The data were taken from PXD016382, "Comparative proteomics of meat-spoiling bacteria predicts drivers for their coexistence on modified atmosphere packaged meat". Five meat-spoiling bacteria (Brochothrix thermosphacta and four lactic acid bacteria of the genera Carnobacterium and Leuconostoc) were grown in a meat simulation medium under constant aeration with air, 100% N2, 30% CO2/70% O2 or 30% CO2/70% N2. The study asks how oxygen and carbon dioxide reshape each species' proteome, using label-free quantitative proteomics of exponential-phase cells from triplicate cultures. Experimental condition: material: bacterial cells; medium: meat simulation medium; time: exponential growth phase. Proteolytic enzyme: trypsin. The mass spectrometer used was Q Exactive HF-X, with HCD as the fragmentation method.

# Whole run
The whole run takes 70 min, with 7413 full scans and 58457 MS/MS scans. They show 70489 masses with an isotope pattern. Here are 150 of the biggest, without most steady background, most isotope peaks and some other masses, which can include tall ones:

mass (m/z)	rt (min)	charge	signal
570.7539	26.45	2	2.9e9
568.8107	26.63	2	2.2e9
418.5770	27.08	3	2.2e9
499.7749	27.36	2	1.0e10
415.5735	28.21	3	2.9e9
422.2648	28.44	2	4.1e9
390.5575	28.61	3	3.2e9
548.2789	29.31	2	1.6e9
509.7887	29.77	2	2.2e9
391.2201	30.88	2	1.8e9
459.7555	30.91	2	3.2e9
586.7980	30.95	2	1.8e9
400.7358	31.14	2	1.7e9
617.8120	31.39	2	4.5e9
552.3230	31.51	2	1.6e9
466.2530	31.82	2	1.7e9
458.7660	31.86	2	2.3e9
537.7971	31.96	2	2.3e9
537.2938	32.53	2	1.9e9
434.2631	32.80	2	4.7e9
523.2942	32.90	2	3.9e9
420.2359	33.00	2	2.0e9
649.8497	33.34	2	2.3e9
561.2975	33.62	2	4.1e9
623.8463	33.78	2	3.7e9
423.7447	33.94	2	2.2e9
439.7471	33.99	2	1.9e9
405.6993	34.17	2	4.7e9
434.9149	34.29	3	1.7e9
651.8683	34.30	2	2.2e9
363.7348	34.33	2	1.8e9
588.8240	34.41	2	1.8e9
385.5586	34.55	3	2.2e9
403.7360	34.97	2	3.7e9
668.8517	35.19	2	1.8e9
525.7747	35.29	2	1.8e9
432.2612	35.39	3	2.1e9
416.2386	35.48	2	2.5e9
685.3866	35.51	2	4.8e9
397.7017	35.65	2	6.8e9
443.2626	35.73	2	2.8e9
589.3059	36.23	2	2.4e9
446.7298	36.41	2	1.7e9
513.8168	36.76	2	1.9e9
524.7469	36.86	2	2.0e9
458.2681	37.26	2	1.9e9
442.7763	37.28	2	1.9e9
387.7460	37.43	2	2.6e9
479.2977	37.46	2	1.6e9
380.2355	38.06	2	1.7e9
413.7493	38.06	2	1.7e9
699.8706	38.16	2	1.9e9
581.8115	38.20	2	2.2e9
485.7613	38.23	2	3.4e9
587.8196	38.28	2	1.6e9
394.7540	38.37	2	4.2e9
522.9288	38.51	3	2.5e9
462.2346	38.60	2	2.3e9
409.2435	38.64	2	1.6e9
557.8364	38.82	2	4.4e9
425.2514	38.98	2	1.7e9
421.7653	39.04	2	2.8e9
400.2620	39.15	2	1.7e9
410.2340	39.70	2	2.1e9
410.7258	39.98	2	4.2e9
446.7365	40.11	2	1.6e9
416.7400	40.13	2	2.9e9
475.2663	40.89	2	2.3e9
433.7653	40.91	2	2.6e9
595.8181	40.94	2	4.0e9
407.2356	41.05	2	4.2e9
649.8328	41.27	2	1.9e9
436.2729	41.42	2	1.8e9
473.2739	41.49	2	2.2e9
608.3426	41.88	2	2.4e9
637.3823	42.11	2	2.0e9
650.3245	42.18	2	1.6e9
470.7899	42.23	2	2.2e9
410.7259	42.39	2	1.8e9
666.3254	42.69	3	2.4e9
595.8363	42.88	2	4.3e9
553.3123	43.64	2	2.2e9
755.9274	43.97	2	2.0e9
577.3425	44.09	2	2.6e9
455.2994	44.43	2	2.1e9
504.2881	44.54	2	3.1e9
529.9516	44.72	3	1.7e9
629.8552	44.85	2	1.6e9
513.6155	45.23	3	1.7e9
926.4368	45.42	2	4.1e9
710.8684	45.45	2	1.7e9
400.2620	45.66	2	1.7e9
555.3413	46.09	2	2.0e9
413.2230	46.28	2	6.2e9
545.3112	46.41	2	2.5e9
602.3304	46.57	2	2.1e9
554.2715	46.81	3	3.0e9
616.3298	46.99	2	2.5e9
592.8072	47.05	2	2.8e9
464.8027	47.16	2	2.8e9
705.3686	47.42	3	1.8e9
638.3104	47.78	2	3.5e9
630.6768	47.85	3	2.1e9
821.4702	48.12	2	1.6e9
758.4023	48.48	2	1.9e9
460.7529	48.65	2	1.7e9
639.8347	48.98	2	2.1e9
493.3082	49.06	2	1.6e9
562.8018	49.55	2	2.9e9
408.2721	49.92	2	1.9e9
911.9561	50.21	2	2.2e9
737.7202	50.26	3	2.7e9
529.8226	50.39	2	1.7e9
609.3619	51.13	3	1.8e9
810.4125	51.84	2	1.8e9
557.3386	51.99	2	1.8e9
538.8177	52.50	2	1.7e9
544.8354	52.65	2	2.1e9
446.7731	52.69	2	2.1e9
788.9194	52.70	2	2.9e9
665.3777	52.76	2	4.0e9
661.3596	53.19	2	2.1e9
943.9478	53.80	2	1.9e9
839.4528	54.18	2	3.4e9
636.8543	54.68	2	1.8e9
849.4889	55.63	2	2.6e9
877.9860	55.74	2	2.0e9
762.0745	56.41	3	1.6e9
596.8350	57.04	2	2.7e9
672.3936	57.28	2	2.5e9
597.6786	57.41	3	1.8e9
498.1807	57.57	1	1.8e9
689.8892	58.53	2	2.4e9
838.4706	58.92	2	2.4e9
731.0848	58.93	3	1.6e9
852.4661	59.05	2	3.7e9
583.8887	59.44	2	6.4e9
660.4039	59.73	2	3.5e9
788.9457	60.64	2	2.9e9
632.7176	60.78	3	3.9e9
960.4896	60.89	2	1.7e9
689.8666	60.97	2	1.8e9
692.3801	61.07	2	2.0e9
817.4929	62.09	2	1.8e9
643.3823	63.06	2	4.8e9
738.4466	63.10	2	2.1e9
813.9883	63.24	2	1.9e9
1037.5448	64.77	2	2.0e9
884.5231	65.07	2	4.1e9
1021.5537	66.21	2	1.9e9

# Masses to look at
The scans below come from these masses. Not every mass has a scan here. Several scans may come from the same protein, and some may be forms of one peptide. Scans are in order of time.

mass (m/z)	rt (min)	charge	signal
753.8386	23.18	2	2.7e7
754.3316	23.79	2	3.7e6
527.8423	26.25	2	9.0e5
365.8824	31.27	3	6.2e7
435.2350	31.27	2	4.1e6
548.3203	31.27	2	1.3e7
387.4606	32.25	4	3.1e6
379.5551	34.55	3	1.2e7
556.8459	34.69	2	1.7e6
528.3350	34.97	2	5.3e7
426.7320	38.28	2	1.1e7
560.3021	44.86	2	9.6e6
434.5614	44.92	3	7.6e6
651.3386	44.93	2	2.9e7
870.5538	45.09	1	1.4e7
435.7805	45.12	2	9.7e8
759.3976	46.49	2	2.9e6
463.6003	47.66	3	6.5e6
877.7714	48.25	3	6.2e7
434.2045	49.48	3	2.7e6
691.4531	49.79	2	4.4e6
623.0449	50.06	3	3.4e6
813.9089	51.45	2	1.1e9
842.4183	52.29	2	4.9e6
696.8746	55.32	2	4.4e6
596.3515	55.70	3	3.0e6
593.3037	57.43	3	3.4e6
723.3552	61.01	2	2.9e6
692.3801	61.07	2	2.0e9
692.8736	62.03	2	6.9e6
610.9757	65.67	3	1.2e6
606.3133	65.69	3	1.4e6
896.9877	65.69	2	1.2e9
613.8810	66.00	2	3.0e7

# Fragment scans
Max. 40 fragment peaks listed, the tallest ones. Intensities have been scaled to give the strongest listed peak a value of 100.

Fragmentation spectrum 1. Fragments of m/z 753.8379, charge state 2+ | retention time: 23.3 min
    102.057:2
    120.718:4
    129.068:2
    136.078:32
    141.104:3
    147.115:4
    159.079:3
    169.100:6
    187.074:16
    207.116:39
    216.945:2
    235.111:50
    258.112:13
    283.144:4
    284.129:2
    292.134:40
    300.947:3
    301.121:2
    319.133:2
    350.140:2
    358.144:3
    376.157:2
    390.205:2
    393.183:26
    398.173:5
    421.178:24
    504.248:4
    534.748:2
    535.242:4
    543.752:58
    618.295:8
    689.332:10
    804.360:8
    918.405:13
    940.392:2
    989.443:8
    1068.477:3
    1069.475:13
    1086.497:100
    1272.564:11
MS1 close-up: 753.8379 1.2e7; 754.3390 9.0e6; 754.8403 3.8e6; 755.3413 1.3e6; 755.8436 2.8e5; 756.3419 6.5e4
Peak labels:
| m/z | ion |
|---|---|
| 147.115 | y_1 |
| 390.205 | y_3 |
| 504.248 | y_4 |
| 618.295 | y_5 |
| 689.332 | y_6 |
| 804.360 | y_7 |
| 918.405 | y_8 |
| 989.443 | y_9 |
| 1086.497 | y_10 |
| 543.752 | y_10^2 |
| 1272.564 | y_12 |
| 235.111 | b_2 |
| 292.134 | b_3 |
| 421.178 | b_4 |
| 1068.477 | y_10-H2O |
| 1069.475 | y_10-NH3 |
| 534.748 | y_10-H2O^2 |
| 535.242 | y_10-NH3^2 |
| 207.116 | a_2 |
| 393.183 | a_4 |
| 129.068 | int(AG) |
| 141.104 | int(PA-CO) |
| 159.079 | int(GE-CO) |
| 169.100 | int(PA) |
| 187.074 | int(GE) |
| 258.112 | int(AGE) |
| 283.144 | int(PAN) |
| 284.129 | int(GEP) |
| 301.121 | int(AND) |
| 358.144 | int(NNE) |
| 398.173 | int(PAND) |
| 102.057 | imm E |
| 136.078 | imm Y |
Candidates: {"YAGEPANDANNNEK": "99%"}

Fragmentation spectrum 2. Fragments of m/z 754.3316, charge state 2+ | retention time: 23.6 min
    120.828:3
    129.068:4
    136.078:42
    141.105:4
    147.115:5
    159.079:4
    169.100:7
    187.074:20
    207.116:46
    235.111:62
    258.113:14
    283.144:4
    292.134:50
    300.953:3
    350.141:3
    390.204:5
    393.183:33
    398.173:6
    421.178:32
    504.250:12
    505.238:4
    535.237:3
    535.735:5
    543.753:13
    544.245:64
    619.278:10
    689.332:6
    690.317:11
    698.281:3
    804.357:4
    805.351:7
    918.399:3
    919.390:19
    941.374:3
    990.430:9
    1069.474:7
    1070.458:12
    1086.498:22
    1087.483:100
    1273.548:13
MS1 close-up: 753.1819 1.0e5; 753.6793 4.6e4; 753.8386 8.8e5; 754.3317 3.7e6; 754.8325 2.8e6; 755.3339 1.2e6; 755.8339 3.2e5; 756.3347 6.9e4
Against scan 1, this peptide measures about 0.99 Da heavier. Recurring here: scan 1's b_2, b_3, b_4, y_1, y_3 and y_4. Moved by the same mass: scan 1's y_5 to 619.278, y_6 to 690.317, y_7 to 805.351, y_8 to 919.390, y_9 to 990.430.
Peak labels:
| m/z | ion |
|---|---|
| 147.115 | y_1 |
| 390.204 | y_3 |
| 504.250 | y_4 |
| 619.278 | y_5 |
| 690.317 | y_6 |
| 805.351 | y_7 |
| 919.390 | y_8 |
| 990.430 | y_9 |
| 1087.483 | y_10 |
| 544.245 | y_10^2 |
| 1273.548 | y_12 |
| 235.111 | b_2 |
| 292.134 | b_3 |
| 421.178 | b_4 |
| 1069.474 | y_10-H2O |
| 1070.458 | y_10-NH3 |
| 535.237 | y_10-H2O^2 |
| 535.735 | y_10-NH3^2 |
| 207.116 | a_2 |
| 393.183 | a_4 |
| 129.068 | int(AG) |
| 141.105 | int(PA-CO) |
| 159.079 | int(GE-CO) |
| 169.100 | int(PA) |
| 187.074 | int(GE) |
| 258.113 | int(AGE) |
| 283.144 | int(PAN) |
| 398.173 | int(PAND) |
| 136.078 | imm Y |
Candidates: {"YAGEPANDAN(deam)NNEK": "65%", "YAGEPANDANN(deam)NEK": "30%"}
The site of the modification is ambiguous.

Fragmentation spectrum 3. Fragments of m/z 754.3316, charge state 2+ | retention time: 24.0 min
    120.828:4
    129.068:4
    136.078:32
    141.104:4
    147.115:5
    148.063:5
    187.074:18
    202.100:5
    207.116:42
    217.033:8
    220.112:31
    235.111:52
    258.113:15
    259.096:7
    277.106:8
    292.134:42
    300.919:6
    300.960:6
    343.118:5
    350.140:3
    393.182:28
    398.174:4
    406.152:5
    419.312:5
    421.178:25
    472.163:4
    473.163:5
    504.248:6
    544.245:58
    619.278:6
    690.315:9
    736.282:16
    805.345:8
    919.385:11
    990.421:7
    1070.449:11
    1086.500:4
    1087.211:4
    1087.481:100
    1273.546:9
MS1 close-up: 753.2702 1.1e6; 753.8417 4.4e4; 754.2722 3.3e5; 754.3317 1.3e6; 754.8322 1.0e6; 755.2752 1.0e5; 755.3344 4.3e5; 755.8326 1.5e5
Compared with scan 1, this peptide measures about 0.99 Da heavier. Shared peaks include that scan's b_2, b_3, b_4, y_1 and y_4. Shifted by that mass: scan 1's y_5 to 619.278, y_6 to 690.315, y_7 to 805.345, y_8 to 919.385, y_9 to 990.421.
Peak labels:
| m/z | ion |
|---|---|
| 147.115 | y_1 |
| 504.248 | y_4 |
| 619.278 | y_5 |
| 690.315 | y_6 |
| 805.345 | y_7 |
| 919.385 | y_8 |
| 990.421 | y_9 |
| 1087.481 | y_10 |
| 544.245 | y_10^2 |
| 1273.546 | y_12 |
| 235.111 | b_2 |
| 292.134 | b_3 |
| 421.178 | b_4 |
| 1070.449 | y_10-NH3 |
| 207.116 | a_2 |
| 393.182 | a_4 |
| 129.068 | int(AG) |
| 187.074 | int(GE) |
| 258.113 | int(AGE) |
| 398.174 | int(PAND) |
| 136.078 | imm Y |
Candidates: {"YAGEPANDAN(deam)NNEK": "95%"}

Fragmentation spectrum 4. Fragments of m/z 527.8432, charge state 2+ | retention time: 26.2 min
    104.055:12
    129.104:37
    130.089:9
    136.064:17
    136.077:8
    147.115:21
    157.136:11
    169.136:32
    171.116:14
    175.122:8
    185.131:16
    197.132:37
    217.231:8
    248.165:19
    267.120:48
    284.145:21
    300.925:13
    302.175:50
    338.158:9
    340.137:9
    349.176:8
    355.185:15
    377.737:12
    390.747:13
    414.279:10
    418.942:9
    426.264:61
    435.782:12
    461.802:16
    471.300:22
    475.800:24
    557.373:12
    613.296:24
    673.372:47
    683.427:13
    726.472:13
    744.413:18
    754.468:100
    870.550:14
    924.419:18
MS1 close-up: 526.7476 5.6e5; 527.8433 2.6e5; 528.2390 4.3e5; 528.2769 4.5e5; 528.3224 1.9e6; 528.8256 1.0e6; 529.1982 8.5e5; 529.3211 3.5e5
Peak labels:
| m/z | ion |
|---|---|
| 147.115 | y_1 |
| 248.165 | y_2 |
| 557.373 | y_5 |
| 870.550 | y_8 |
| 435.782 | y_8^2 |
| 471.300 | y_9^2 |
| 185.131 | b_2 |
| 129.104 | y_1-H2O |
| 130.089 | y_1-NH3 |
| 157.136 | a_2 |
Candidates: {"IAGQKPVITK": "99%"}

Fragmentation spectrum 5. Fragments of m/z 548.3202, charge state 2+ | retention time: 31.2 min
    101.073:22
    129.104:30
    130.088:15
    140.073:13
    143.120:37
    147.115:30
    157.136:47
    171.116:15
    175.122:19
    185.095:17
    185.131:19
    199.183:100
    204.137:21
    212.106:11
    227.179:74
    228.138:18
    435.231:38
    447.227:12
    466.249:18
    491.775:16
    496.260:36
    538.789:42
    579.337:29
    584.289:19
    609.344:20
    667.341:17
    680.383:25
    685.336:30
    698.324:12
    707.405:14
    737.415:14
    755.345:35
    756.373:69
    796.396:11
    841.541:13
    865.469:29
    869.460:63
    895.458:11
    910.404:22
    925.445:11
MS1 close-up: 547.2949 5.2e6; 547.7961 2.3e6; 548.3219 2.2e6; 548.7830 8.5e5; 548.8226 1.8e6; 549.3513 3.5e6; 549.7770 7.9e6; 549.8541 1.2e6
Peak labels:
| m/z | ion |
|---|---|
| 147.115 | y_1 |
| 204.137 | y_2 |
| 447.227 | y_4 |
| 584.289 | y_5 |
| 685.336 | y_6 |
| 756.373 | y_7 |
| 869.460 | y_8 |
| 435.231 | y_8^2 |
| 491.775 | y_9^2 |
| 227.179 | b_2 |
| 129.104 | y_1-H2O |
| 130.088 | y_1-NH3 |
| 199.183 | a_2 |
| 157.136 | int(IA-CO) |
| 185.131 | int(IA) |
Candidates: {"LLIATHNEGK": "99%"}

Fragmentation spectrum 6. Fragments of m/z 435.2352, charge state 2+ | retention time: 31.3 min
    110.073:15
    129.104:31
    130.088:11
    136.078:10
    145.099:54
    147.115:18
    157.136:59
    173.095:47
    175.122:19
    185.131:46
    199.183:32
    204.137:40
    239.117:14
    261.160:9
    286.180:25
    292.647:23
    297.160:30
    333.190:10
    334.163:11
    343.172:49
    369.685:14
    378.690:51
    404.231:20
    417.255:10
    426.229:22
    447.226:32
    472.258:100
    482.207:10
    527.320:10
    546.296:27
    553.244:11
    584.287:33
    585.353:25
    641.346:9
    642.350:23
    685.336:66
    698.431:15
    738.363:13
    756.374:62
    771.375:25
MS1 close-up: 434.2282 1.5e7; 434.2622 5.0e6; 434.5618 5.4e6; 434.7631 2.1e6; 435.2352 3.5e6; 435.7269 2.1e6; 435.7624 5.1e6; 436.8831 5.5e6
Relative to scan 5, this peptide measures about 226.17 Da lighter. The two peak together, so the shorter may have broken off the longer in the ion source. The peaks in common include that scan's y_1, y_2, y_4, y_5, y_6 and y_7. Moved by the same mass, divided by the ion's charge: scan 5's y_9^2 to 378.690 (y_7^2 here).
Peak labels:
| m/z | ion |
|---|---|
| 147.115 | y_1 |
| 204.137 | y_2 |
| 447.226 | y_4 |
| 584.287 | y_5 |
| 292.647 | y_5^2 |
| 685.336 | y_6 |
| 343.172 | y_6^2 |
| 756.374 | y_7 |
| 378.690 | y_7^2 |
| 185.131 | b_2 |
| 286.180 | b_3 |
| 129.104 | y_1-H2O |
| 130.088 | y_1-NH3 |
| 334.163 | y_6-H2O^2 |
| 738.363 | y_7-H2O |
| 369.685 | y_7-H2O^2 |
| 157.136 | a_2 |
| 426.229 | prec-H2O^2 |
| 145.099 | int(AT-CO) |
| 173.095 | int(AT) |
| 239.117 | int(TH) |
| 482.207 | int(THNE) |
| 110.073 | imm H |
Candidates: {"IATHNEGK": "99%"}

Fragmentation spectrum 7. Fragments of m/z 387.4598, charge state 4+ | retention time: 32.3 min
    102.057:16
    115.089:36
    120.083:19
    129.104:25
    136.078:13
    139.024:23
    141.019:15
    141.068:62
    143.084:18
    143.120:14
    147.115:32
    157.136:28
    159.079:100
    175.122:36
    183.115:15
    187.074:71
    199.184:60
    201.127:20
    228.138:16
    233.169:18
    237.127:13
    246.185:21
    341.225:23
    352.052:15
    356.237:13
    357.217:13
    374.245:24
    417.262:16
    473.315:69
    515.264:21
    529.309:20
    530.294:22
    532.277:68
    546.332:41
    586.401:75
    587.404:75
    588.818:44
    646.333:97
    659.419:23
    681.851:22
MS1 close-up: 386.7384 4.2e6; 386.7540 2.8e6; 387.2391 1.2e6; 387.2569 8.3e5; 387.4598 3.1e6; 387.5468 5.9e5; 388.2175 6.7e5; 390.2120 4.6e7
Peak labels:
| m/z | ion |
|---|---|
| 175.122 | y_1 |
| 417.262 | y_3 |
| 532.277 | y_8^2 |
| 588.818 | y_9^2 |
| 646.333 | y_10^2 |
| 681.851 | y_11^2 |
| 515.264 | y_4-NH3 |
| 157.136 | a_2 |
| 136.078 | imm Y |
Candidates: {"LAADIYRPDDNKR": "99%"}

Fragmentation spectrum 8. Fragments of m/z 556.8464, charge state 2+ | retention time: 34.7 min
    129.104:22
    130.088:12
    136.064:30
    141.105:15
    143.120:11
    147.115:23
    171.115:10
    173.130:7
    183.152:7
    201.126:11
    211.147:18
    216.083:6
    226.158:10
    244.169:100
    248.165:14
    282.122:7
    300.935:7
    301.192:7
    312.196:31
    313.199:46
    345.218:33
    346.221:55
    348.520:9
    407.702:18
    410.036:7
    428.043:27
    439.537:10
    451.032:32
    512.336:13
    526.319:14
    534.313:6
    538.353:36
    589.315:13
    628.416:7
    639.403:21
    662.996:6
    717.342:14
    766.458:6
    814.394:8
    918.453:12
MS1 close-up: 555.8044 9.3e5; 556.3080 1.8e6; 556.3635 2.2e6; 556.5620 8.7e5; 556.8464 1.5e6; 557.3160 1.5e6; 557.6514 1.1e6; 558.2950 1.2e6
Peak labels: -
Candidates: none found

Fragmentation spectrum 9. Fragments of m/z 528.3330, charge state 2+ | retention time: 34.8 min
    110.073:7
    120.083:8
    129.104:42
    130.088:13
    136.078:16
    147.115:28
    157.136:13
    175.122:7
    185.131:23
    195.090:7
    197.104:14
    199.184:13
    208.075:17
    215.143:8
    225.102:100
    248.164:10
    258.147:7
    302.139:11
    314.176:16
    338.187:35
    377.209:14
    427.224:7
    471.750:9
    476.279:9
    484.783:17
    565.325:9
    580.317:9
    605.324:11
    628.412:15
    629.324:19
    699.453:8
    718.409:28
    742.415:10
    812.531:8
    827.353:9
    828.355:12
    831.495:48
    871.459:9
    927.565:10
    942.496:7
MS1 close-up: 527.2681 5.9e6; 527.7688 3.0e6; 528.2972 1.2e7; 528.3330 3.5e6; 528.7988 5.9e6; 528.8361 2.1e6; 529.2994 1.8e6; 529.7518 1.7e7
Peak labels:
| m/z | ion |
|---|---|
| 147.115 | y_1 |
| 248.164 | y_2 |
| 628.412 | y_6 |
| 699.453 | y_7 |
| 812.531 | y_8 |
| 927.565 | y_9 |
| 129.104 | y_1-H2O |
| 130.088 | y_1-NH3 |
Candidates: {"KDIAPALVTK": "90%"}

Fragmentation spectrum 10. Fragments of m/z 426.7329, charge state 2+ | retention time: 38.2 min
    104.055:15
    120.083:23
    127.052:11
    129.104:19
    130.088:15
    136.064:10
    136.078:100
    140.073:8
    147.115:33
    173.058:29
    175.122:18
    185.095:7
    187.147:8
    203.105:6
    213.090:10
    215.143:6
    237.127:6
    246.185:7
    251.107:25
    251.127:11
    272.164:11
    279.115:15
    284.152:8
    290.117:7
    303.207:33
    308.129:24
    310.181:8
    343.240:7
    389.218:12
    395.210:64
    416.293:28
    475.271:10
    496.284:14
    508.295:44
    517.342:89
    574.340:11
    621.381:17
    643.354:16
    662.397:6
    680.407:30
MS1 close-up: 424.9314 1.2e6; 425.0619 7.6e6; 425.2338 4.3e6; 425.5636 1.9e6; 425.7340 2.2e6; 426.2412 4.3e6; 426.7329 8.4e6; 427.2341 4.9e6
Peak labels:
| m/z | ion |
|---|---|
| 147.115 | y_1 |
| 246.185 | y_2 |
| 303.207 | y_3 |
| 416.293 | y_4 |
| 517.342 | y_5 |
| 680.407 | y_6 |
| 173.058 | b_2 |
| 129.104 | y_1-H2O |
| 130.088 | y_1-NH3 |
| 662.397 | y_6-H2O |
| 389.218 | y_7-H2O^2 |
| 308.129 | a_3 |
| 187.147 | int(TL-CO) |
| 215.143 | int(TL) |
| 272.164 | int(TLG) |
| 136.078 | imm Y |
Candidates: {"GN(deam)YTLGVK": "95%"}

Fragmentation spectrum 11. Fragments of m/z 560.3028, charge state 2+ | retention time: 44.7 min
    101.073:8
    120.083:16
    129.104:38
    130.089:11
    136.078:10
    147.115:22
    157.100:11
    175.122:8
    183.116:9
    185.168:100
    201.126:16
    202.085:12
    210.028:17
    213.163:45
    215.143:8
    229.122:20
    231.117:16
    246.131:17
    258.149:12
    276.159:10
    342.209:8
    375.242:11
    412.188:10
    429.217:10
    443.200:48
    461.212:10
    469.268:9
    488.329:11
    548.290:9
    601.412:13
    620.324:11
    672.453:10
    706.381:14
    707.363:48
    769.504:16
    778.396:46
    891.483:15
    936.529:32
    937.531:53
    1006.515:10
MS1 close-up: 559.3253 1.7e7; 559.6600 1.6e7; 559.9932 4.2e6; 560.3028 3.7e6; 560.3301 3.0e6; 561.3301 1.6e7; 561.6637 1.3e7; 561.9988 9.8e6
Peak labels:
| m/z | ion |
|---|---|
| 175.122 | y_1 |
| 620.324 | y_5 |
| 707.363 | y_6 |
| 778.396 | y_7 |
| 891.483 | y_8 |
| 1006.515 | y_9 |
| 229.122 | b_2 |
| 342.209 | b_3 |
| 201.126 | a_2 |
| 120.083 | imm F |
Candidates: {"LDIASSNFPR": "99%"}

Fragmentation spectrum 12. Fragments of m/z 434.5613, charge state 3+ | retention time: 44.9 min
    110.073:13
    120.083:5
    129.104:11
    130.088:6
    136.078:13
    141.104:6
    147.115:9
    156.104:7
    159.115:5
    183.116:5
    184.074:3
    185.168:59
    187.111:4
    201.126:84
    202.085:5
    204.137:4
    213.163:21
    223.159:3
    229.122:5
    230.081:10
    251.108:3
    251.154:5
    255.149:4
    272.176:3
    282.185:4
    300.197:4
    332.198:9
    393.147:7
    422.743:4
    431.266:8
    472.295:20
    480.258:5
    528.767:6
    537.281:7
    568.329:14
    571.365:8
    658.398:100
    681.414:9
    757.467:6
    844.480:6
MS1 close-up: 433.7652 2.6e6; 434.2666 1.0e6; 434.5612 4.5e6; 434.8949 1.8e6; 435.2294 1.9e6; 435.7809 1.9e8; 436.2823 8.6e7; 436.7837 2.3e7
Peak labels:
| m/z | ion |
|---|---|
| 147.115 | y_1 |
| 332.198 | y_3 |
| 431.266 | y_4 |
| 568.329 | y_5 |
| 681.414 | y_6 |
| 844.480 | y_7 |
| 422.743 | y_7^2 |
| 480.258 | y_8^2 |
| 537.281 | y_9^2 |
| 229.122 | b_2 |
| 129.104 | y_1-H2O |
| 130.088 | y_1-NH3 |
| 528.767 | y_9-NH3^2 |
| 201.126 | a_2 |
| 393.147 | int(NDY) |
| 110.073 | imm H |
| 136.078 | imm Y |
Candidates: {"DINDYLHVGQK": "98%"}

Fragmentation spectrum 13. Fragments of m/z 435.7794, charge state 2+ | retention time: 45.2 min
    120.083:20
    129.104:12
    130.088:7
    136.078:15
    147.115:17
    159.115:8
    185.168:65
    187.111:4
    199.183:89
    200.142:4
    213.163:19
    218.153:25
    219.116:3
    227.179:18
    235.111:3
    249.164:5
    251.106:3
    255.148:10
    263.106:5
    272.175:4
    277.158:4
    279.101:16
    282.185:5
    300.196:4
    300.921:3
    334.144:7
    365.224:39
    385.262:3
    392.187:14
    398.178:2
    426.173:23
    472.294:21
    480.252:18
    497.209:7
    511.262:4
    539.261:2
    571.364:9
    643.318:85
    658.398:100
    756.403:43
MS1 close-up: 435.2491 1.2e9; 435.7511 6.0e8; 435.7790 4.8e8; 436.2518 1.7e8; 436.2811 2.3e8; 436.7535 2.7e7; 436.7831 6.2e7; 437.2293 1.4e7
Peak labels:
| m/z | ion |
|---|---|
| 272.175 | y_2 |
| 385.262 | y_3 |
| 472.294 | y_4 |
| 571.364 | y_5 |
| 658.398 | y_6 |
| 213.163 | b_2 |
| 300.196 | b_3 |
| 255.148 | y_2-NH3 |
| 282.185 | b_3-H2O |
| 185.168 | a_2 |
Candidates: {"LVSVSLPR": "99%"}

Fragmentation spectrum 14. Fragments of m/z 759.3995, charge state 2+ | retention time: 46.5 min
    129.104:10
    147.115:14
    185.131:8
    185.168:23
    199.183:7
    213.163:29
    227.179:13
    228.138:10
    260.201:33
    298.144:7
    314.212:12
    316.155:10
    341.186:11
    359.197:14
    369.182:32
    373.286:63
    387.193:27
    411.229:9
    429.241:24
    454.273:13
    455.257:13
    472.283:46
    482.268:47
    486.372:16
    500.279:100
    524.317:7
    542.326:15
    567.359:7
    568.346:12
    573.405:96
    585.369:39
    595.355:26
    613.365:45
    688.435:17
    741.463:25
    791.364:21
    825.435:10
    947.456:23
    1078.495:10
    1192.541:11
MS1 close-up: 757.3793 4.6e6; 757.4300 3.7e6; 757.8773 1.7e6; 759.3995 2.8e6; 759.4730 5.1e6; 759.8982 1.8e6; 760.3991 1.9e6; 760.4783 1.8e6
Peak labels:
| m/z | ion |
|---|---|
| 147.115 | y_1 |
| 791.364 | y_8 |
| 947.456 | y_10 |
| 1078.495 | y_11 |
| 1192.541 | y_12 |
| 213.163 | b_2 |
| 129.104 | y_1-H2O |
| 185.168 | a_2 |
Candidates: {"IVINMGVGDATS(fo)NAK": "25%", "IVINMGVGDAT(fo)SNAK": "10%"}
The site of the modification is ambiguous.

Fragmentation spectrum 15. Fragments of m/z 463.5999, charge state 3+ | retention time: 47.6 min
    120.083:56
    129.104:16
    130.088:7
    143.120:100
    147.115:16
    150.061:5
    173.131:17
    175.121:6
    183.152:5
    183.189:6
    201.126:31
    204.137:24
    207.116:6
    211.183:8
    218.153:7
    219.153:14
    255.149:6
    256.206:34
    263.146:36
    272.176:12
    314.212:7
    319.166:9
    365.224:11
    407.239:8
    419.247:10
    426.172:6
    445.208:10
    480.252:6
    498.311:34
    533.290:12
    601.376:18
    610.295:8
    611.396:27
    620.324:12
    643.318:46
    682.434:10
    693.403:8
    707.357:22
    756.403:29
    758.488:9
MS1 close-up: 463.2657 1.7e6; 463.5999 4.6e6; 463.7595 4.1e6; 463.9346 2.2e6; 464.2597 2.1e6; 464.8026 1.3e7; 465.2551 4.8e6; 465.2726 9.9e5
Against scan 11, the neutral mass is about 269.19 Da heavier. The peaks in common include that scan's y_1, y_5 and y_6. Shifted by that mass: that scan's b_2 to 498.311 (b_4 here), b_3 to 611.396 (b_5 here).
Peak labels:
| m/z | ion |
|---|---|
| 175.121 | y_1 |
| 272.176 | y_2 |
| 419.247 | y_3 |
| 533.290 | y_4 |
| 620.324 | y_5 |
| 707.357 | y_6 |
| 498.311 | b_4 |
| 611.396 | b_5 |
| 682.434 | b_6 |
| 255.149 | y_2-NH3 |
| 120.083 | imm F |
Candidates: {"LRLDIASSNFPR": "99%"}

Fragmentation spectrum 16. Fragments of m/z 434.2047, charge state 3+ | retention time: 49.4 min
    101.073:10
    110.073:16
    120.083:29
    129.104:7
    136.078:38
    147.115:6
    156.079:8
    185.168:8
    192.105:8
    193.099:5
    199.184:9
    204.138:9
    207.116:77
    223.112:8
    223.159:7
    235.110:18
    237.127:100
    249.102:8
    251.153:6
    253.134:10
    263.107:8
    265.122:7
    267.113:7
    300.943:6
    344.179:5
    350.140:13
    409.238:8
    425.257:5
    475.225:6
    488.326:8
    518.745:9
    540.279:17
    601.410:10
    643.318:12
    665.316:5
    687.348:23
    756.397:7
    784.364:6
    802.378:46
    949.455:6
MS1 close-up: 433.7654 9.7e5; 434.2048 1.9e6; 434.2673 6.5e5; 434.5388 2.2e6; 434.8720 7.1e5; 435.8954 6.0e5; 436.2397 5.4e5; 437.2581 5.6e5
Peak labels:
| m/z | ion |
|---|---|
| 156.079 | y_1 |
| 253.134 | y_2 |
| 409.238 | y_3 |
| 540.279 | y_4 |
| 687.348 | y_5 |
| 344.179 | y_5^2 |
| 802.378 | y_6 |
| 949.455 | y_7 |
| 475.225 | y_7^2 |
| 518.745 | y_8^2 |
| 265.122 | b_2 |
| 784.364 | y_6-H2O |
| 237.127 | a_2 |
| 207.116 | int(SF-CO) |
| 235.110 | int(SF) |
| 263.107 | int(FD) |
| 350.140 | int(SFD) |
| 110.073 | imm H |
| 120.083 | imm F |
| 136.078 | imm Y |
Candidates: {"TYSFDFMRPH": "99%"}

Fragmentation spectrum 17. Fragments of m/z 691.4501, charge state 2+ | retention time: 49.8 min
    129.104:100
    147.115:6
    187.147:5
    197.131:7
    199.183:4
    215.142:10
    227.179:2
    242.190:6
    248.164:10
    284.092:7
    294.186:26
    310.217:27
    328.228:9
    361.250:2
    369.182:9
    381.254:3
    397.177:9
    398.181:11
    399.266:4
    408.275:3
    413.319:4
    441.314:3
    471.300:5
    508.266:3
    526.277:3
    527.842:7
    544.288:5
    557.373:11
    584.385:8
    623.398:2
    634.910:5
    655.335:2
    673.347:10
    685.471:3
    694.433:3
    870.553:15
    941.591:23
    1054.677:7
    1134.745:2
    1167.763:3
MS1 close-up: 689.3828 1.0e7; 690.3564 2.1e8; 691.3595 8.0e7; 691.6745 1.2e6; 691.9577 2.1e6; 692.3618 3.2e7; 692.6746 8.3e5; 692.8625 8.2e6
Against scan 4, this peptide measures about 327.21 Da heavier. Recurring here: scan 4's y_1, y_2, y_5, y_8 and y_9^2.
Peak labels:
| m/z | ion |
|---|---|
| 147.115 | y_1 |
| 248.164 | y_2 |
| 361.250 | y_3 |
| 557.373 | y_5 |
| 685.471 | y_6 |
| 870.553 | y_8 |
| 941.591 | y_9 |
| 471.300 | y_9^2 |
| 1054.677 | y_10 |
| 527.842 | y_10^2 |
| 1167.763 | y_11 |
| 584.385 | y_11^2 |
| 634.910 | y_12^2 |
| 215.142 | b_2 |
| 328.228 | b_3 |
| 441.314 | b_4 |
| 1134.745 | b_11 |
| 129.104 | y_1-H2O |
| 197.131 | b_2-H2O |
| 310.217 | b_3-H2O |
| 187.147 | a_2 |
| 413.319 | a_4 |
| 199.183 | int(LI-CO) |
| 227.179 | int(LI) |
| 399.266 | int(TLIA) |
Candidates: {"LTLIAGQKPVITK": "99%"}

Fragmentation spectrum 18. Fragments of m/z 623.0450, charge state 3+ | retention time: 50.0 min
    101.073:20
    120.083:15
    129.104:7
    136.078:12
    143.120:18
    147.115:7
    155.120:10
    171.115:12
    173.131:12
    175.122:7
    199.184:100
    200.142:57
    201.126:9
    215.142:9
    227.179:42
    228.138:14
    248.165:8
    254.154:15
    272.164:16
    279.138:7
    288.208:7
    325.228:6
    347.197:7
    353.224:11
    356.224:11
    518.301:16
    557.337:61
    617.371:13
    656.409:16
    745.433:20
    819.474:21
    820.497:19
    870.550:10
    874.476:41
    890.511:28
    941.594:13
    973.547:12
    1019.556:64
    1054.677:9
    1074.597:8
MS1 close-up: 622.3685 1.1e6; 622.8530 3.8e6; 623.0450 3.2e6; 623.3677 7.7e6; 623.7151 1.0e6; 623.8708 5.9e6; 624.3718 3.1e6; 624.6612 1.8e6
Peak labels:
| m/z | ion |
|---|---|
| 147.115 | y_1 |
| 248.165 | y_2 |
| 870.550 | y_8 |
| 941.594 | y_9 |
| 1054.677 | y_10 |
| 820.497 | y_15^2 |
| 228.138 | b_2 |
| 129.104 | y_1-H2O |
| 745.433 | b_14-NH3^2 |
| 101.073 | a_1 |
| 200.142 | a_2 |
| 617.371 | prec-NH3^3 |
| 325.228 | int(KPV) |
Candidates: {"(cam)-AVEELTLIAGQKPVITK": "35%"}

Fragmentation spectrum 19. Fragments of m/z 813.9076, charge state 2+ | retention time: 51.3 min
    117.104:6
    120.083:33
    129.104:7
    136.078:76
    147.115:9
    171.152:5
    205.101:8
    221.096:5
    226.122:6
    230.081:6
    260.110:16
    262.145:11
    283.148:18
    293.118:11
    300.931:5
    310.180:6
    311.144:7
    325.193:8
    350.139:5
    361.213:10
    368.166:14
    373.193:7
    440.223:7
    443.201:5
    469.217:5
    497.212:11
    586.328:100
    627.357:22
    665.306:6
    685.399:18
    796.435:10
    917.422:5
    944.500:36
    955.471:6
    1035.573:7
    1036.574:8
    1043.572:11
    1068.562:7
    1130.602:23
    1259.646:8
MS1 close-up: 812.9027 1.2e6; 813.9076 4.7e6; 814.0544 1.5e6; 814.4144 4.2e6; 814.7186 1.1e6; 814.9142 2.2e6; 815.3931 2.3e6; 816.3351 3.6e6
Peak labels:
| m/z | ion |
|---|---|
| 147.115 | y_1 |
| 262.145 | y_2 |
| 361.213 | y_3 |
| 586.328 | y_5 |
| 685.399 | y_6 |
| 944.500 | y_8 |
| 1043.572 | y_9 |
| 1130.602 | y_10 |
| 1259.646 | y_11 |
| 205.101 | b_2 |
| 368.166 | b_3 |
| 497.212 | b_4 |
| 129.104 | y_1-H2O |
| 796.435 | y_7-NH3 |
| 665.306 | b_6-H2O |
| 469.217 | a_4 |
| 221.096 | int(GY) |
| 226.122 | int(PQ) |
| 260.110 | int(MQ) |
| 293.118 | int(YE) |
| 325.193 | int(QVP) |
| 350.139 | int(GYE) |
| 440.223 | int(PQVD) |
| 120.083 | imm F |
| 136.078 | imm Y |
Candidates: {"FGYESVMQVPQVDK": "99%"}

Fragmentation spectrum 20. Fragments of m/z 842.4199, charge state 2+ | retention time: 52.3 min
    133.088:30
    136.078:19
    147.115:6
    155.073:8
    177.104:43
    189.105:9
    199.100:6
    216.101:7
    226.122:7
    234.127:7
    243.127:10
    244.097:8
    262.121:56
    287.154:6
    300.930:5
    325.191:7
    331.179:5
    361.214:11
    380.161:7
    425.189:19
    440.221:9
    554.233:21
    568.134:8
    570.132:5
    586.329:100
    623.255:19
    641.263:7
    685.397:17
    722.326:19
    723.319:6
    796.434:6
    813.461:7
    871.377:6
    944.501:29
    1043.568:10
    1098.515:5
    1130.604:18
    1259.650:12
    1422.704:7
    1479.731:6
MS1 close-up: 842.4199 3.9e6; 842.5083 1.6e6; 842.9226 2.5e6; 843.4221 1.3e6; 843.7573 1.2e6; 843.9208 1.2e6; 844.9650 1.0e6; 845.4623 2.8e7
Relative to scan 19, this peptide measures about 57.02 Da heavier. The peaks in common include that scan's y_1, y_3, y_5, y_6, y_8, y_9, y_10 and y_11. Moved by the same mass: that scan's b_2 to 262.121, b_3 to 425.189, b_4 to 554.233.
Peak labels:
| m/z | ion |
|---|---|
| 147.115 | y_1 |
| 361.214 | y_3 |
| 586.329 | y_5 |
| 685.397 | y_6 |
| 813.461 | y_7 |
| 944.501 | y_8 |
| 1043.568 | y_9 |
| 1130.604 | y_10 |
| 1259.650 | y_11 |
| 1422.704 | y_12 |
| 1479.731 | y_13 |
| 262.121 | b_2 |
| 425.189 | b_3 |
| 554.233 | b_4 |
| 641.263 | b_5 |
| 871.377 | b_7 |
| 1098.515 | b_9 |
| 796.434 | y_7-NH3 |
| 623.255 | b_5-H2O |
| 722.326 | b_6-H2O |
| 177.104 | a_1 |
| 234.127 | a_2 |
| 226.122 | int(PQ) |
| 325.191 | int(QVP) |
| 440.221 | int(PQVD) |
| 136.078 | imm Y |
Candidates: {"(cam)-FGYESVMQVPQVDK": "90%"}

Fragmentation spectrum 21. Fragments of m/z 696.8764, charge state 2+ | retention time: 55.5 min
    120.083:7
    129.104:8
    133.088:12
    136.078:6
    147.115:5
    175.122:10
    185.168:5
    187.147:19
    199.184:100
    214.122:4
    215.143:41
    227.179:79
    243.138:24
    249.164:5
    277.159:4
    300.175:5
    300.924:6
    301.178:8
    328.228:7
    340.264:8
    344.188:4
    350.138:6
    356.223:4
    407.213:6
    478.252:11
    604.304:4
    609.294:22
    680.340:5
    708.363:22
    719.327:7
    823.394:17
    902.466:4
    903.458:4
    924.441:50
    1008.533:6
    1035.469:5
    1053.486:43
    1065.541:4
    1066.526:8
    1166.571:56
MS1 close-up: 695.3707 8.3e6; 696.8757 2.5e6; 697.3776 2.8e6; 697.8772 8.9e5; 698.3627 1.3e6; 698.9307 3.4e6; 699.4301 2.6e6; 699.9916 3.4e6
Peak labels:
| m/z | ion |
|---|---|
| 175.122 | y_1 |
| 407.213 | y_3 |
| 478.252 | y_4 |
| 609.294 | y_5 |
| 708.363 | y_6 |
| 823.394 | y_7 |
| 924.441 | y_8 |
| 1053.486 | y_9 |
| 1166.571 | y_10 |
| 227.179 | b_2 |
| 340.264 | b_3 |
| 1035.469 | y_9-H2O |
| 199.184 | a_2 |
| 215.143 | int(IE-CO) |
| 243.138 | int(IE) |
| 344.188 | int(IET) |
| 356.223 | int(IIE) |
Candidates: {"LIIETDVMATMR": "99%"}

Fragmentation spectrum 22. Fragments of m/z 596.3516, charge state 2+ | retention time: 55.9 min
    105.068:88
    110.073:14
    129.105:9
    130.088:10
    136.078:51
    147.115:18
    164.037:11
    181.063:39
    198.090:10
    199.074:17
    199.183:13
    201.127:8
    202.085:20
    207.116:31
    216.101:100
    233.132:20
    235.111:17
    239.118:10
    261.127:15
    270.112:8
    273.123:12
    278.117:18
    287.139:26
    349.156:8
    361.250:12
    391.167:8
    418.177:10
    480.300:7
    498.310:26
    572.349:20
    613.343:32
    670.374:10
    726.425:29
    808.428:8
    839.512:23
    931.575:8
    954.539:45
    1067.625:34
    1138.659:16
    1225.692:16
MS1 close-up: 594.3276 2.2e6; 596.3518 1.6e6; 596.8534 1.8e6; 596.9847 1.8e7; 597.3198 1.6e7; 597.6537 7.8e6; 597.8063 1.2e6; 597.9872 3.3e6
Peak labels:
| m/z | ion |
|---|---|
| 147.115 | y_1 |
| 572.349 | y_5 |
| 931.575 | y_8 |
| 261.127 | b_2 |
| 130.088 | y_1-NH3 |
| 233.132 | a_2 |
| 136.078 | imm Y |
Candidates: {"PYFLVPQLSK": "25%"}

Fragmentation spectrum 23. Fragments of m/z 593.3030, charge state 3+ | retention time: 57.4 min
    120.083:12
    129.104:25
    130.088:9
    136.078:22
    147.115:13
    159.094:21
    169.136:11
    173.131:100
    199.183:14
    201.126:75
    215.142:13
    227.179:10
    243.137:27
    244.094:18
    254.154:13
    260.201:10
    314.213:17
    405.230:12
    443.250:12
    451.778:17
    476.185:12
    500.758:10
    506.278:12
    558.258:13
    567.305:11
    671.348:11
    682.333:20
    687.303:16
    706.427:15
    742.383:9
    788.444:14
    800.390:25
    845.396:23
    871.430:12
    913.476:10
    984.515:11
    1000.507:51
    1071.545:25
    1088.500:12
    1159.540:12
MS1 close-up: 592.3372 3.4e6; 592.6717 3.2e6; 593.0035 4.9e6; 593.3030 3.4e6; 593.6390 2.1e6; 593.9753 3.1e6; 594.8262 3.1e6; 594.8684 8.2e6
Peak labels:
| m/z | ion |
|---|---|
| 147.115 | y_1 |
| 260.201 | y_2 |
| 567.305 | y_4 |
| 682.333 | y_5 |
| 845.396 | y_6 |
| 1088.500 | y_8 |
| 1159.540 | y_9 |
| 506.278 | b_5 |
| 129.104 | y_1-H2O |
| 130.088 | y_1-NH3 |
| 405.230 | int(PGLH) |
| 120.083 | imm F |
| 136.078 | imm Y |
| 159.094 | imm W |
Candidates: {"TPGLHIAGWYDC(cam)FLK": "99%"}

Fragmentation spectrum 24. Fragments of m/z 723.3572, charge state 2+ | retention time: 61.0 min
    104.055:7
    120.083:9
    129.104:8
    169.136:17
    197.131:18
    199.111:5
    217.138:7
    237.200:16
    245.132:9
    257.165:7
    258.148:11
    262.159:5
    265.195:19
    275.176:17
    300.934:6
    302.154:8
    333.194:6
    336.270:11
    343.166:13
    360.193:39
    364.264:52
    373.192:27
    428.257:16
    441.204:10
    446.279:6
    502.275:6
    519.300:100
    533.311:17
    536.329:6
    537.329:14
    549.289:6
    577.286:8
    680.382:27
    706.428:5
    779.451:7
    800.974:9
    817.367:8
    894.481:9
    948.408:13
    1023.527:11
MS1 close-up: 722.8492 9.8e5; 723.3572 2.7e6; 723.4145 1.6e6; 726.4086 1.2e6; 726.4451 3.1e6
Peak labels: -
Candidates: unknown

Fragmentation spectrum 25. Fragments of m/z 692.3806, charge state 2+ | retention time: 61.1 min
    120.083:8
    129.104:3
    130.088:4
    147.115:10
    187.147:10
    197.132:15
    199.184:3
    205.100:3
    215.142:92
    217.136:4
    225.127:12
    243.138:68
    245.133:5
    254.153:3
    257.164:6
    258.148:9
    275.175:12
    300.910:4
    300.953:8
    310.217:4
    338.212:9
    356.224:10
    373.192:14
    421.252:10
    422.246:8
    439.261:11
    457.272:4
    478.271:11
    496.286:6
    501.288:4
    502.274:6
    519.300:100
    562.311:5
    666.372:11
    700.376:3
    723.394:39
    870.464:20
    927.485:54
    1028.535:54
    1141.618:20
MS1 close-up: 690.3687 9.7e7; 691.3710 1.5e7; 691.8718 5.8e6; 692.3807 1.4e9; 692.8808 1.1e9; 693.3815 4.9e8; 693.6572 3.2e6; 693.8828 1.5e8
Peak labels:
| m/z | ion |
|---|---|
| 147.115 | y_1 |
| 275.175 | y_2 |
| 422.246 | y_3 |
| 519.300 | y_4 |
| 666.372 | y_5 |
| 723.394 | y_6 |
| 870.464 | y_7 |
| 927.485 | y_8 |
| 1028.535 | y_9 |
| 1141.618 | y_10 |
| 243.138 | b_2 |
| 356.224 | b_3 |
| 457.272 | b_4 |
| 129.104 | y_1-H2O |
| 130.088 | y_1-NH3 |
| 257.164 | y_2-H2O |
| 258.148 | y_2-NH3 |
| 501.288 | y_4-H2O |
| 502.274 | y_4-NH3 |
| 562.311 | y_10-H2O^2 |
| 225.127 | b_2-H2O |
| 338.212 | b_3-H2O |
| 439.261 | b_4-H2O |
| 496.286 | b_5-H2O |
| 700.376 | b_7-H2O |
| 215.142 | a_2 |
| 205.100 | int(GF) |
| 217.136 | int(FP-CO) |
| 245.133 | int(FP) |
| 373.192 | int(PFQ) |
| 120.083 | imm F |
Candidates: {"ELLTGFGFPFQK": "99%"}

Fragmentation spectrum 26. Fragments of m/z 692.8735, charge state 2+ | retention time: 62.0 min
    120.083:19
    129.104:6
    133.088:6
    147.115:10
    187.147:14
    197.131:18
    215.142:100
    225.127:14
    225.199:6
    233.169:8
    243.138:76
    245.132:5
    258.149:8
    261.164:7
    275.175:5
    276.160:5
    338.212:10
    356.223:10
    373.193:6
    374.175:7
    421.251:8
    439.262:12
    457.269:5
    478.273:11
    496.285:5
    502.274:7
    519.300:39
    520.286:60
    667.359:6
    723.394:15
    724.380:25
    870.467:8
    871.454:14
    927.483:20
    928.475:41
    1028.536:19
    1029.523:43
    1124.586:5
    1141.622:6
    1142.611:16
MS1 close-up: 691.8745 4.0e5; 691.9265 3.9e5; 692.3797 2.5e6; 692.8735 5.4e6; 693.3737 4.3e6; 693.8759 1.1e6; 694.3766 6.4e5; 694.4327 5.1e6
Compared with scan 25, the neutral mass is about 0.99 Da heavier. Recurring here: scan 25's b_2, b_3, b_4 and y_1. Shifted by that mass: that scan's y_2 to 276.160, y_4 to 520.286, y_5 to 667.359, y_6 to 724.380, y_7 to 871.454.
Peak labels:
| m/z | ion |
|---|---|
| 147.115 | y_1 |
| 276.160 | y_2 |
| 520.286 | y_4 |
| 667.359 | y_5 |
| 724.380 | y_6 |
| 871.454 | y_7 |
| 928.475 | y_8 |
| 1029.523 | y_9 |
| 1142.611 | y_10 |
| 243.138 | b_2 |
| 356.223 | b_3 |
| 457.269 | b_4 |
| 129.104 | y_1-H2O |
| 258.149 | y_2-H2O |
| 502.274 | y_4-H2O |
| 225.127 | b_2-H2O |
| 338.212 | b_3-H2O |
| 439.262 | b_4-H2O |
| 496.285 | b_5-H2O |
| 215.142 | a_2 |
| 245.132 | int(FP) |
| 374.175 | int(PFQ(deam)) |
| 120.083 | imm F |
Candidates: {"ELLTGFGFPFQ(deam)K": "95%"}

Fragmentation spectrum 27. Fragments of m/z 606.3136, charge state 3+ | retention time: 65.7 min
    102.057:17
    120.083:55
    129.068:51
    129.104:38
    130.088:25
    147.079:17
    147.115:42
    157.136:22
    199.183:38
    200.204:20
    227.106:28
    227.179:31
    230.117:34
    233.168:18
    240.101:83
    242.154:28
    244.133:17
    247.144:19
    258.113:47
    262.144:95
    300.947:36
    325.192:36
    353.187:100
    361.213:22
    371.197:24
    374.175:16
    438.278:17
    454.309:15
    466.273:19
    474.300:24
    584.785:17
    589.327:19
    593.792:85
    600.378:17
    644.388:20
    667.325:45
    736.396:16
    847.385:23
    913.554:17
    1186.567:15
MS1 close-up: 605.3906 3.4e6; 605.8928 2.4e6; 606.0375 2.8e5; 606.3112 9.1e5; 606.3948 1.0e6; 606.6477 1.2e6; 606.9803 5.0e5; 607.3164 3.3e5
Peak labels:
| m/z | ion |
|---|---|
| 147.115 | y_1 |
| 262.144 | y_2 |
| 361.213 | y_3 |
| 474.300 | y_4 |
| 589.327 | y_5 |
| 736.396 | y_6 |
| 1186.567 | y_10 |
| 593.792 | y_10^2 |
| 667.325 | y_11^2 |
| 258.113 | b_2 |
| 371.197 | b_3 |
| 129.104 | y_1-H2O |
| 130.088 | y_1-NH3 |
| 244.133 | y_2-H2O |
| 584.785 | y_10-H2O^2 |
| 240.101 | b_2-H2O |
| 353.187 | b_3-H2O |
| 466.273 | b_4-H2O |
| 102.057 | a_1 |
| 230.117 | a_2 |
| 199.183 | int(LI-CO) |
| 227.179 | int(LI) |
| 242.154 | int(QL) |
| 120.083 | imm F |
Candidates: {"EQLIFPEISFDLVDK + an aluminium ion in place of three protons (+23.958 Da) (site open)": "90%"}

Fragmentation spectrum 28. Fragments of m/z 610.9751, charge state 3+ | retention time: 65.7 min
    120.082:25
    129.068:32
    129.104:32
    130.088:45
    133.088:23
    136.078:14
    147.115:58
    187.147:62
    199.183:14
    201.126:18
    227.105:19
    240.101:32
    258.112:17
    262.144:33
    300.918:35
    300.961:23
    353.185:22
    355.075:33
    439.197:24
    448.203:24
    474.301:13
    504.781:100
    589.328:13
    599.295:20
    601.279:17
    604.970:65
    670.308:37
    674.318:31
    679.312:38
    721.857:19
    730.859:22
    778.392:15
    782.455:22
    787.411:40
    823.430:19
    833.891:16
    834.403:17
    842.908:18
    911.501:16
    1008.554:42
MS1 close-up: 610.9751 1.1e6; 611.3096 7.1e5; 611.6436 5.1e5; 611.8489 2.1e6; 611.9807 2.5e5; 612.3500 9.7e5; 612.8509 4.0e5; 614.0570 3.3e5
Relative to scan 27, the neutral mass is about 13.98 Da heavier. Shared peaks include that scan's b_2, y_1, y_2, y_4 and y_5. Shifted by that mass, divided by the ion's charge: that scan's y_11^2 to 674.318.
Peak labels:
| m/z | ion |
|---|---|
| 147.115 | y_1 |
| 262.144 | y_2 |
| 474.301 | y_4 |
| 589.328 | y_5 |
| 823.430 | y_7 |
| 674.318 | y_11^2 |
| 730.859 | y_12^2 |
| 787.411 | y_13^2 |
| 258.112 | b_2 |
| 129.104 | y_1-H2O |
| 130.088 | y_1-NH3 |
| 721.857 | y_12-H2O^2 |
| 778.392 | y_13-H2O^2 |
| 240.101 | b_2-H2O |
| 353.185 | b_3-H2O |
| 604.970 | prec-H2O^3 |
| 201.126 | int(IS) |
| 120.082 | imm F |
Candidates: {"EQLIFPEISFDLVDK + a calcium ion in place of two protons (+37.947 Da) (site open)": "90%"}

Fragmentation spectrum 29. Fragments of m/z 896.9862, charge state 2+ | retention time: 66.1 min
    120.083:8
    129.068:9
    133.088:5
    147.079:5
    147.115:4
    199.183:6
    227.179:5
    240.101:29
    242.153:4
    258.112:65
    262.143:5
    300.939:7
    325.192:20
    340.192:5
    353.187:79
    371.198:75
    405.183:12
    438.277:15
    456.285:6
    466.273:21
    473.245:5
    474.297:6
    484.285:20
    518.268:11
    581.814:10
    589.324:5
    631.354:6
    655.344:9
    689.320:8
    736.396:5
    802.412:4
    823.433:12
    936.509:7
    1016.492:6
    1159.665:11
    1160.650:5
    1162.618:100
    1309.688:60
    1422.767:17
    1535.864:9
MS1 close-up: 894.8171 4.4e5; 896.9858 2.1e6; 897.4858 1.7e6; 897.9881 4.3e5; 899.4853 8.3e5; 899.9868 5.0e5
Compared with scan 27, the neutral mass is about 23.96 Da lighter. The peaks in common include that scan's b_2, b_3, y_1, y_2, y_4, y_5 and y_6. Shifted by that mass, divided by the ion's charge: scan 27's y_10 to 1162.618, y_10^2 to 581.814, y_11^2 to 655.344.
Peak labels:
| m/z | ion |
|---|---|
| 147.115 | y_1 |
| 262.143 | y_2 |
| 474.297 | y_4 |
| 589.324 | y_5 |
| 736.396 | y_6 |
| 823.433 | y_7 |
| 936.509 | y_8 |
| 1162.618 | y_10 |
| 581.814 | y_10^2 |
| 1309.688 | y_11 |
| 655.344 | y_11^2 |
| 1422.767 | y_12 |
| 1535.864 | y_13 |
| 258.112 | b_2 |
| 371.198 | b_3 |
| 484.285 | b_4 |
| 631.354 | b_5 |
| 456.285 | y_4-H2O |
| 240.101 | b_2-H2O |
| 353.187 | b_3-H2O |
| 466.273 | b_4-H2O |
| 199.183 | int(LI-CO) |
| 227.179 | int(LI) |
| 242.153 | int(QL) |
| 340.192 | int(PEI) |
| 689.320 | int(PEISFD) |
| 120.083 | imm F |
Candidates: {"EQLIFPEISFDLVDK": "99%"}

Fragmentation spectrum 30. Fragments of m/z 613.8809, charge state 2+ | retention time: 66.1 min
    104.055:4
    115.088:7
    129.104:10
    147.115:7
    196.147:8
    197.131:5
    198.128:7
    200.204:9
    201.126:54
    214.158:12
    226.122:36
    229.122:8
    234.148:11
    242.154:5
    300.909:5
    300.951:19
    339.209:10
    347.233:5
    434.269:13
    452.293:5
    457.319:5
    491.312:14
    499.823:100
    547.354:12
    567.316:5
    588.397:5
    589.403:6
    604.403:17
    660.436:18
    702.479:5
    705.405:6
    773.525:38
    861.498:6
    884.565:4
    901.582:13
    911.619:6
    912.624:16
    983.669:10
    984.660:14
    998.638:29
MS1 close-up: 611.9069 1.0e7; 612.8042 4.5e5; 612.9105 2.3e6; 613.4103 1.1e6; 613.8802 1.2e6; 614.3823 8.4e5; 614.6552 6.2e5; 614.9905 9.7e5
Peak labels:
| m/z | ion |
|---|---|
| 147.115 | y_1 |
| 234.148 | y_2 |
| 347.233 | y_3 |
| 434.269 | y_4 |
| 547.354 | y_5 |
| 660.436 | y_6 |
| 773.525 | y_7 |
| 901.582 | y_8 |
| 998.638 | y_9 |
| 499.823 | y_9^2 |
| 229.122 | b_2 |
| 567.316 | b_5 |
| 129.104 | y_1-H2O |
| 884.565 | y_8-NH3 |
| 491.312 | y_9-NH3^2 |
| 201.126 | a_2 |
| 198.128 | int(PQ-CO) |
| 214.158 | int(QL-CO) |
| 226.122 | int(PQ) |
| 242.154 | int(QL) |
| 339.209 | int(LPQ) |
| 452.293 | int(LPQL) |
Candidates: {"DLPQLLLSLSK": "99%"}

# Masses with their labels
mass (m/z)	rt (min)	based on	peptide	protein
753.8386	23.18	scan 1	YAGEPANDANNNEK	rdgB
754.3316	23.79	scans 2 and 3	YAGEPANDAN(deam)NNEK	rdgB
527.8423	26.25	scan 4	IAGQKPVITK	rplE
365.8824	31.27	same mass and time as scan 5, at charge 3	LLIATHNEGK	rdgB
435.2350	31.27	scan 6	IATHNEGK	rdgB
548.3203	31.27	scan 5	LLIATHNEGK	rdgB
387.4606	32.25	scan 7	LAADIYRPDDNKR	Acyl esterase (A0A1D2M052)
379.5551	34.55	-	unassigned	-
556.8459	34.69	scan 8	unassigned	-
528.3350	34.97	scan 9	KDIAPALVTK	rplE
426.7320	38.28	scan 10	GN(deam)YTLGVK	rplE
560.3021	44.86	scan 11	LDIASSNFPR	Acyl esterase (A0A1D2M052)
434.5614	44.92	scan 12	DINDYLHVGQK	Putative RNA degradation protein putative phosphorylase or nucleotidyl transferase (A0A1D2KG50)
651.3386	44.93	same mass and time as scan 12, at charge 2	DINDYLHVGQK	Putative RNA degradation protein putative phosphorylase or nucleotidyl transferase (A0A1D2KG50)
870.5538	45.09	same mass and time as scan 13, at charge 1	LVSVSLPR	rplE
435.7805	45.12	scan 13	LVSVSLPR	rplE
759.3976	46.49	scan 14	IVINMGVGDATS(fo)NAK (only a guess)	rplE, if the peptide is right
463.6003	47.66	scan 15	LRLDIASSNFPR	Acyl esterase (A0A1D2M052)
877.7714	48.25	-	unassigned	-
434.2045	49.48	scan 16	TYSFDFMRPH	Acyl esterase (A0A1D2M052)
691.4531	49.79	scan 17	LTLIAGQKPVITK	rplE
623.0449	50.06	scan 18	(cam)-AVEELTLIAGQKPVITK (only a guess)	rplE, if the peptide is right
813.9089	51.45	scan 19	FGYESVMQVPQVDK	rplE
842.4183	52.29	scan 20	(cam)-FGYESVMQVPQVDK	rplE
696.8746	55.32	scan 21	LIIETDVMATMR	Acyl esterase (A0A1D2M052)
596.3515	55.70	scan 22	PYFLVPQLSK (only a guess)	rdgB, if the peptide is right
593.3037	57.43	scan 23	TPGLHIAGWYDC(cam)FLK	Acyl esterase (A0A1D2M052)
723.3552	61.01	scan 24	unassigned	-
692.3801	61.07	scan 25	ELLTGFGFPFQK	rplE
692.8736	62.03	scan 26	ELLTGFGFPFQ(deam)K	rplE
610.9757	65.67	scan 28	EQLIFPEISFDLVDK and a calcium ion in place of two protons (+37.947 Da), position not fixed by the fragments	rplE
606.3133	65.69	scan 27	EQLIFPEISFDLVDK, carrying an aluminium ion in place of three protons (+23.958 Da) at an undetermined site	rplE
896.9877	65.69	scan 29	EQLIFPEISFDLVDK	rplE
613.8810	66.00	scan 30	DLPQLLLSLSK	rdgB

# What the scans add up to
- Scans 1, 2, 3, 5, 6 and 30: 4 peptides of dITP/XTP pyrophosphatase (rdgB, A0A1D2L735). These scans cover residues 4-13, 89-102 and 192-202 of its 202 residues. Scan 22 may belong here too.
- Scans 4, 9, 10, 13, 17, 19, 20, 25, 26, 27, 28 and 29: 8 peptides of Large ribosomal subunit protein uL5 (rplE, A0A1D2KUG4). These scans cover residues 10-33, 57-69, 103-110, 126-148 and 168-179 of its 179 residues. Scans 14 and 18 may belong here too.
- Scans 7, 11, 15, 16, 21 and 23: 6 peptides of Acyl esterase (CNY62_05980, A0A1D2M052). These scans cover residues 3-14, 19-31, 44-53, 244-258 and 493-504 of its 545 residues.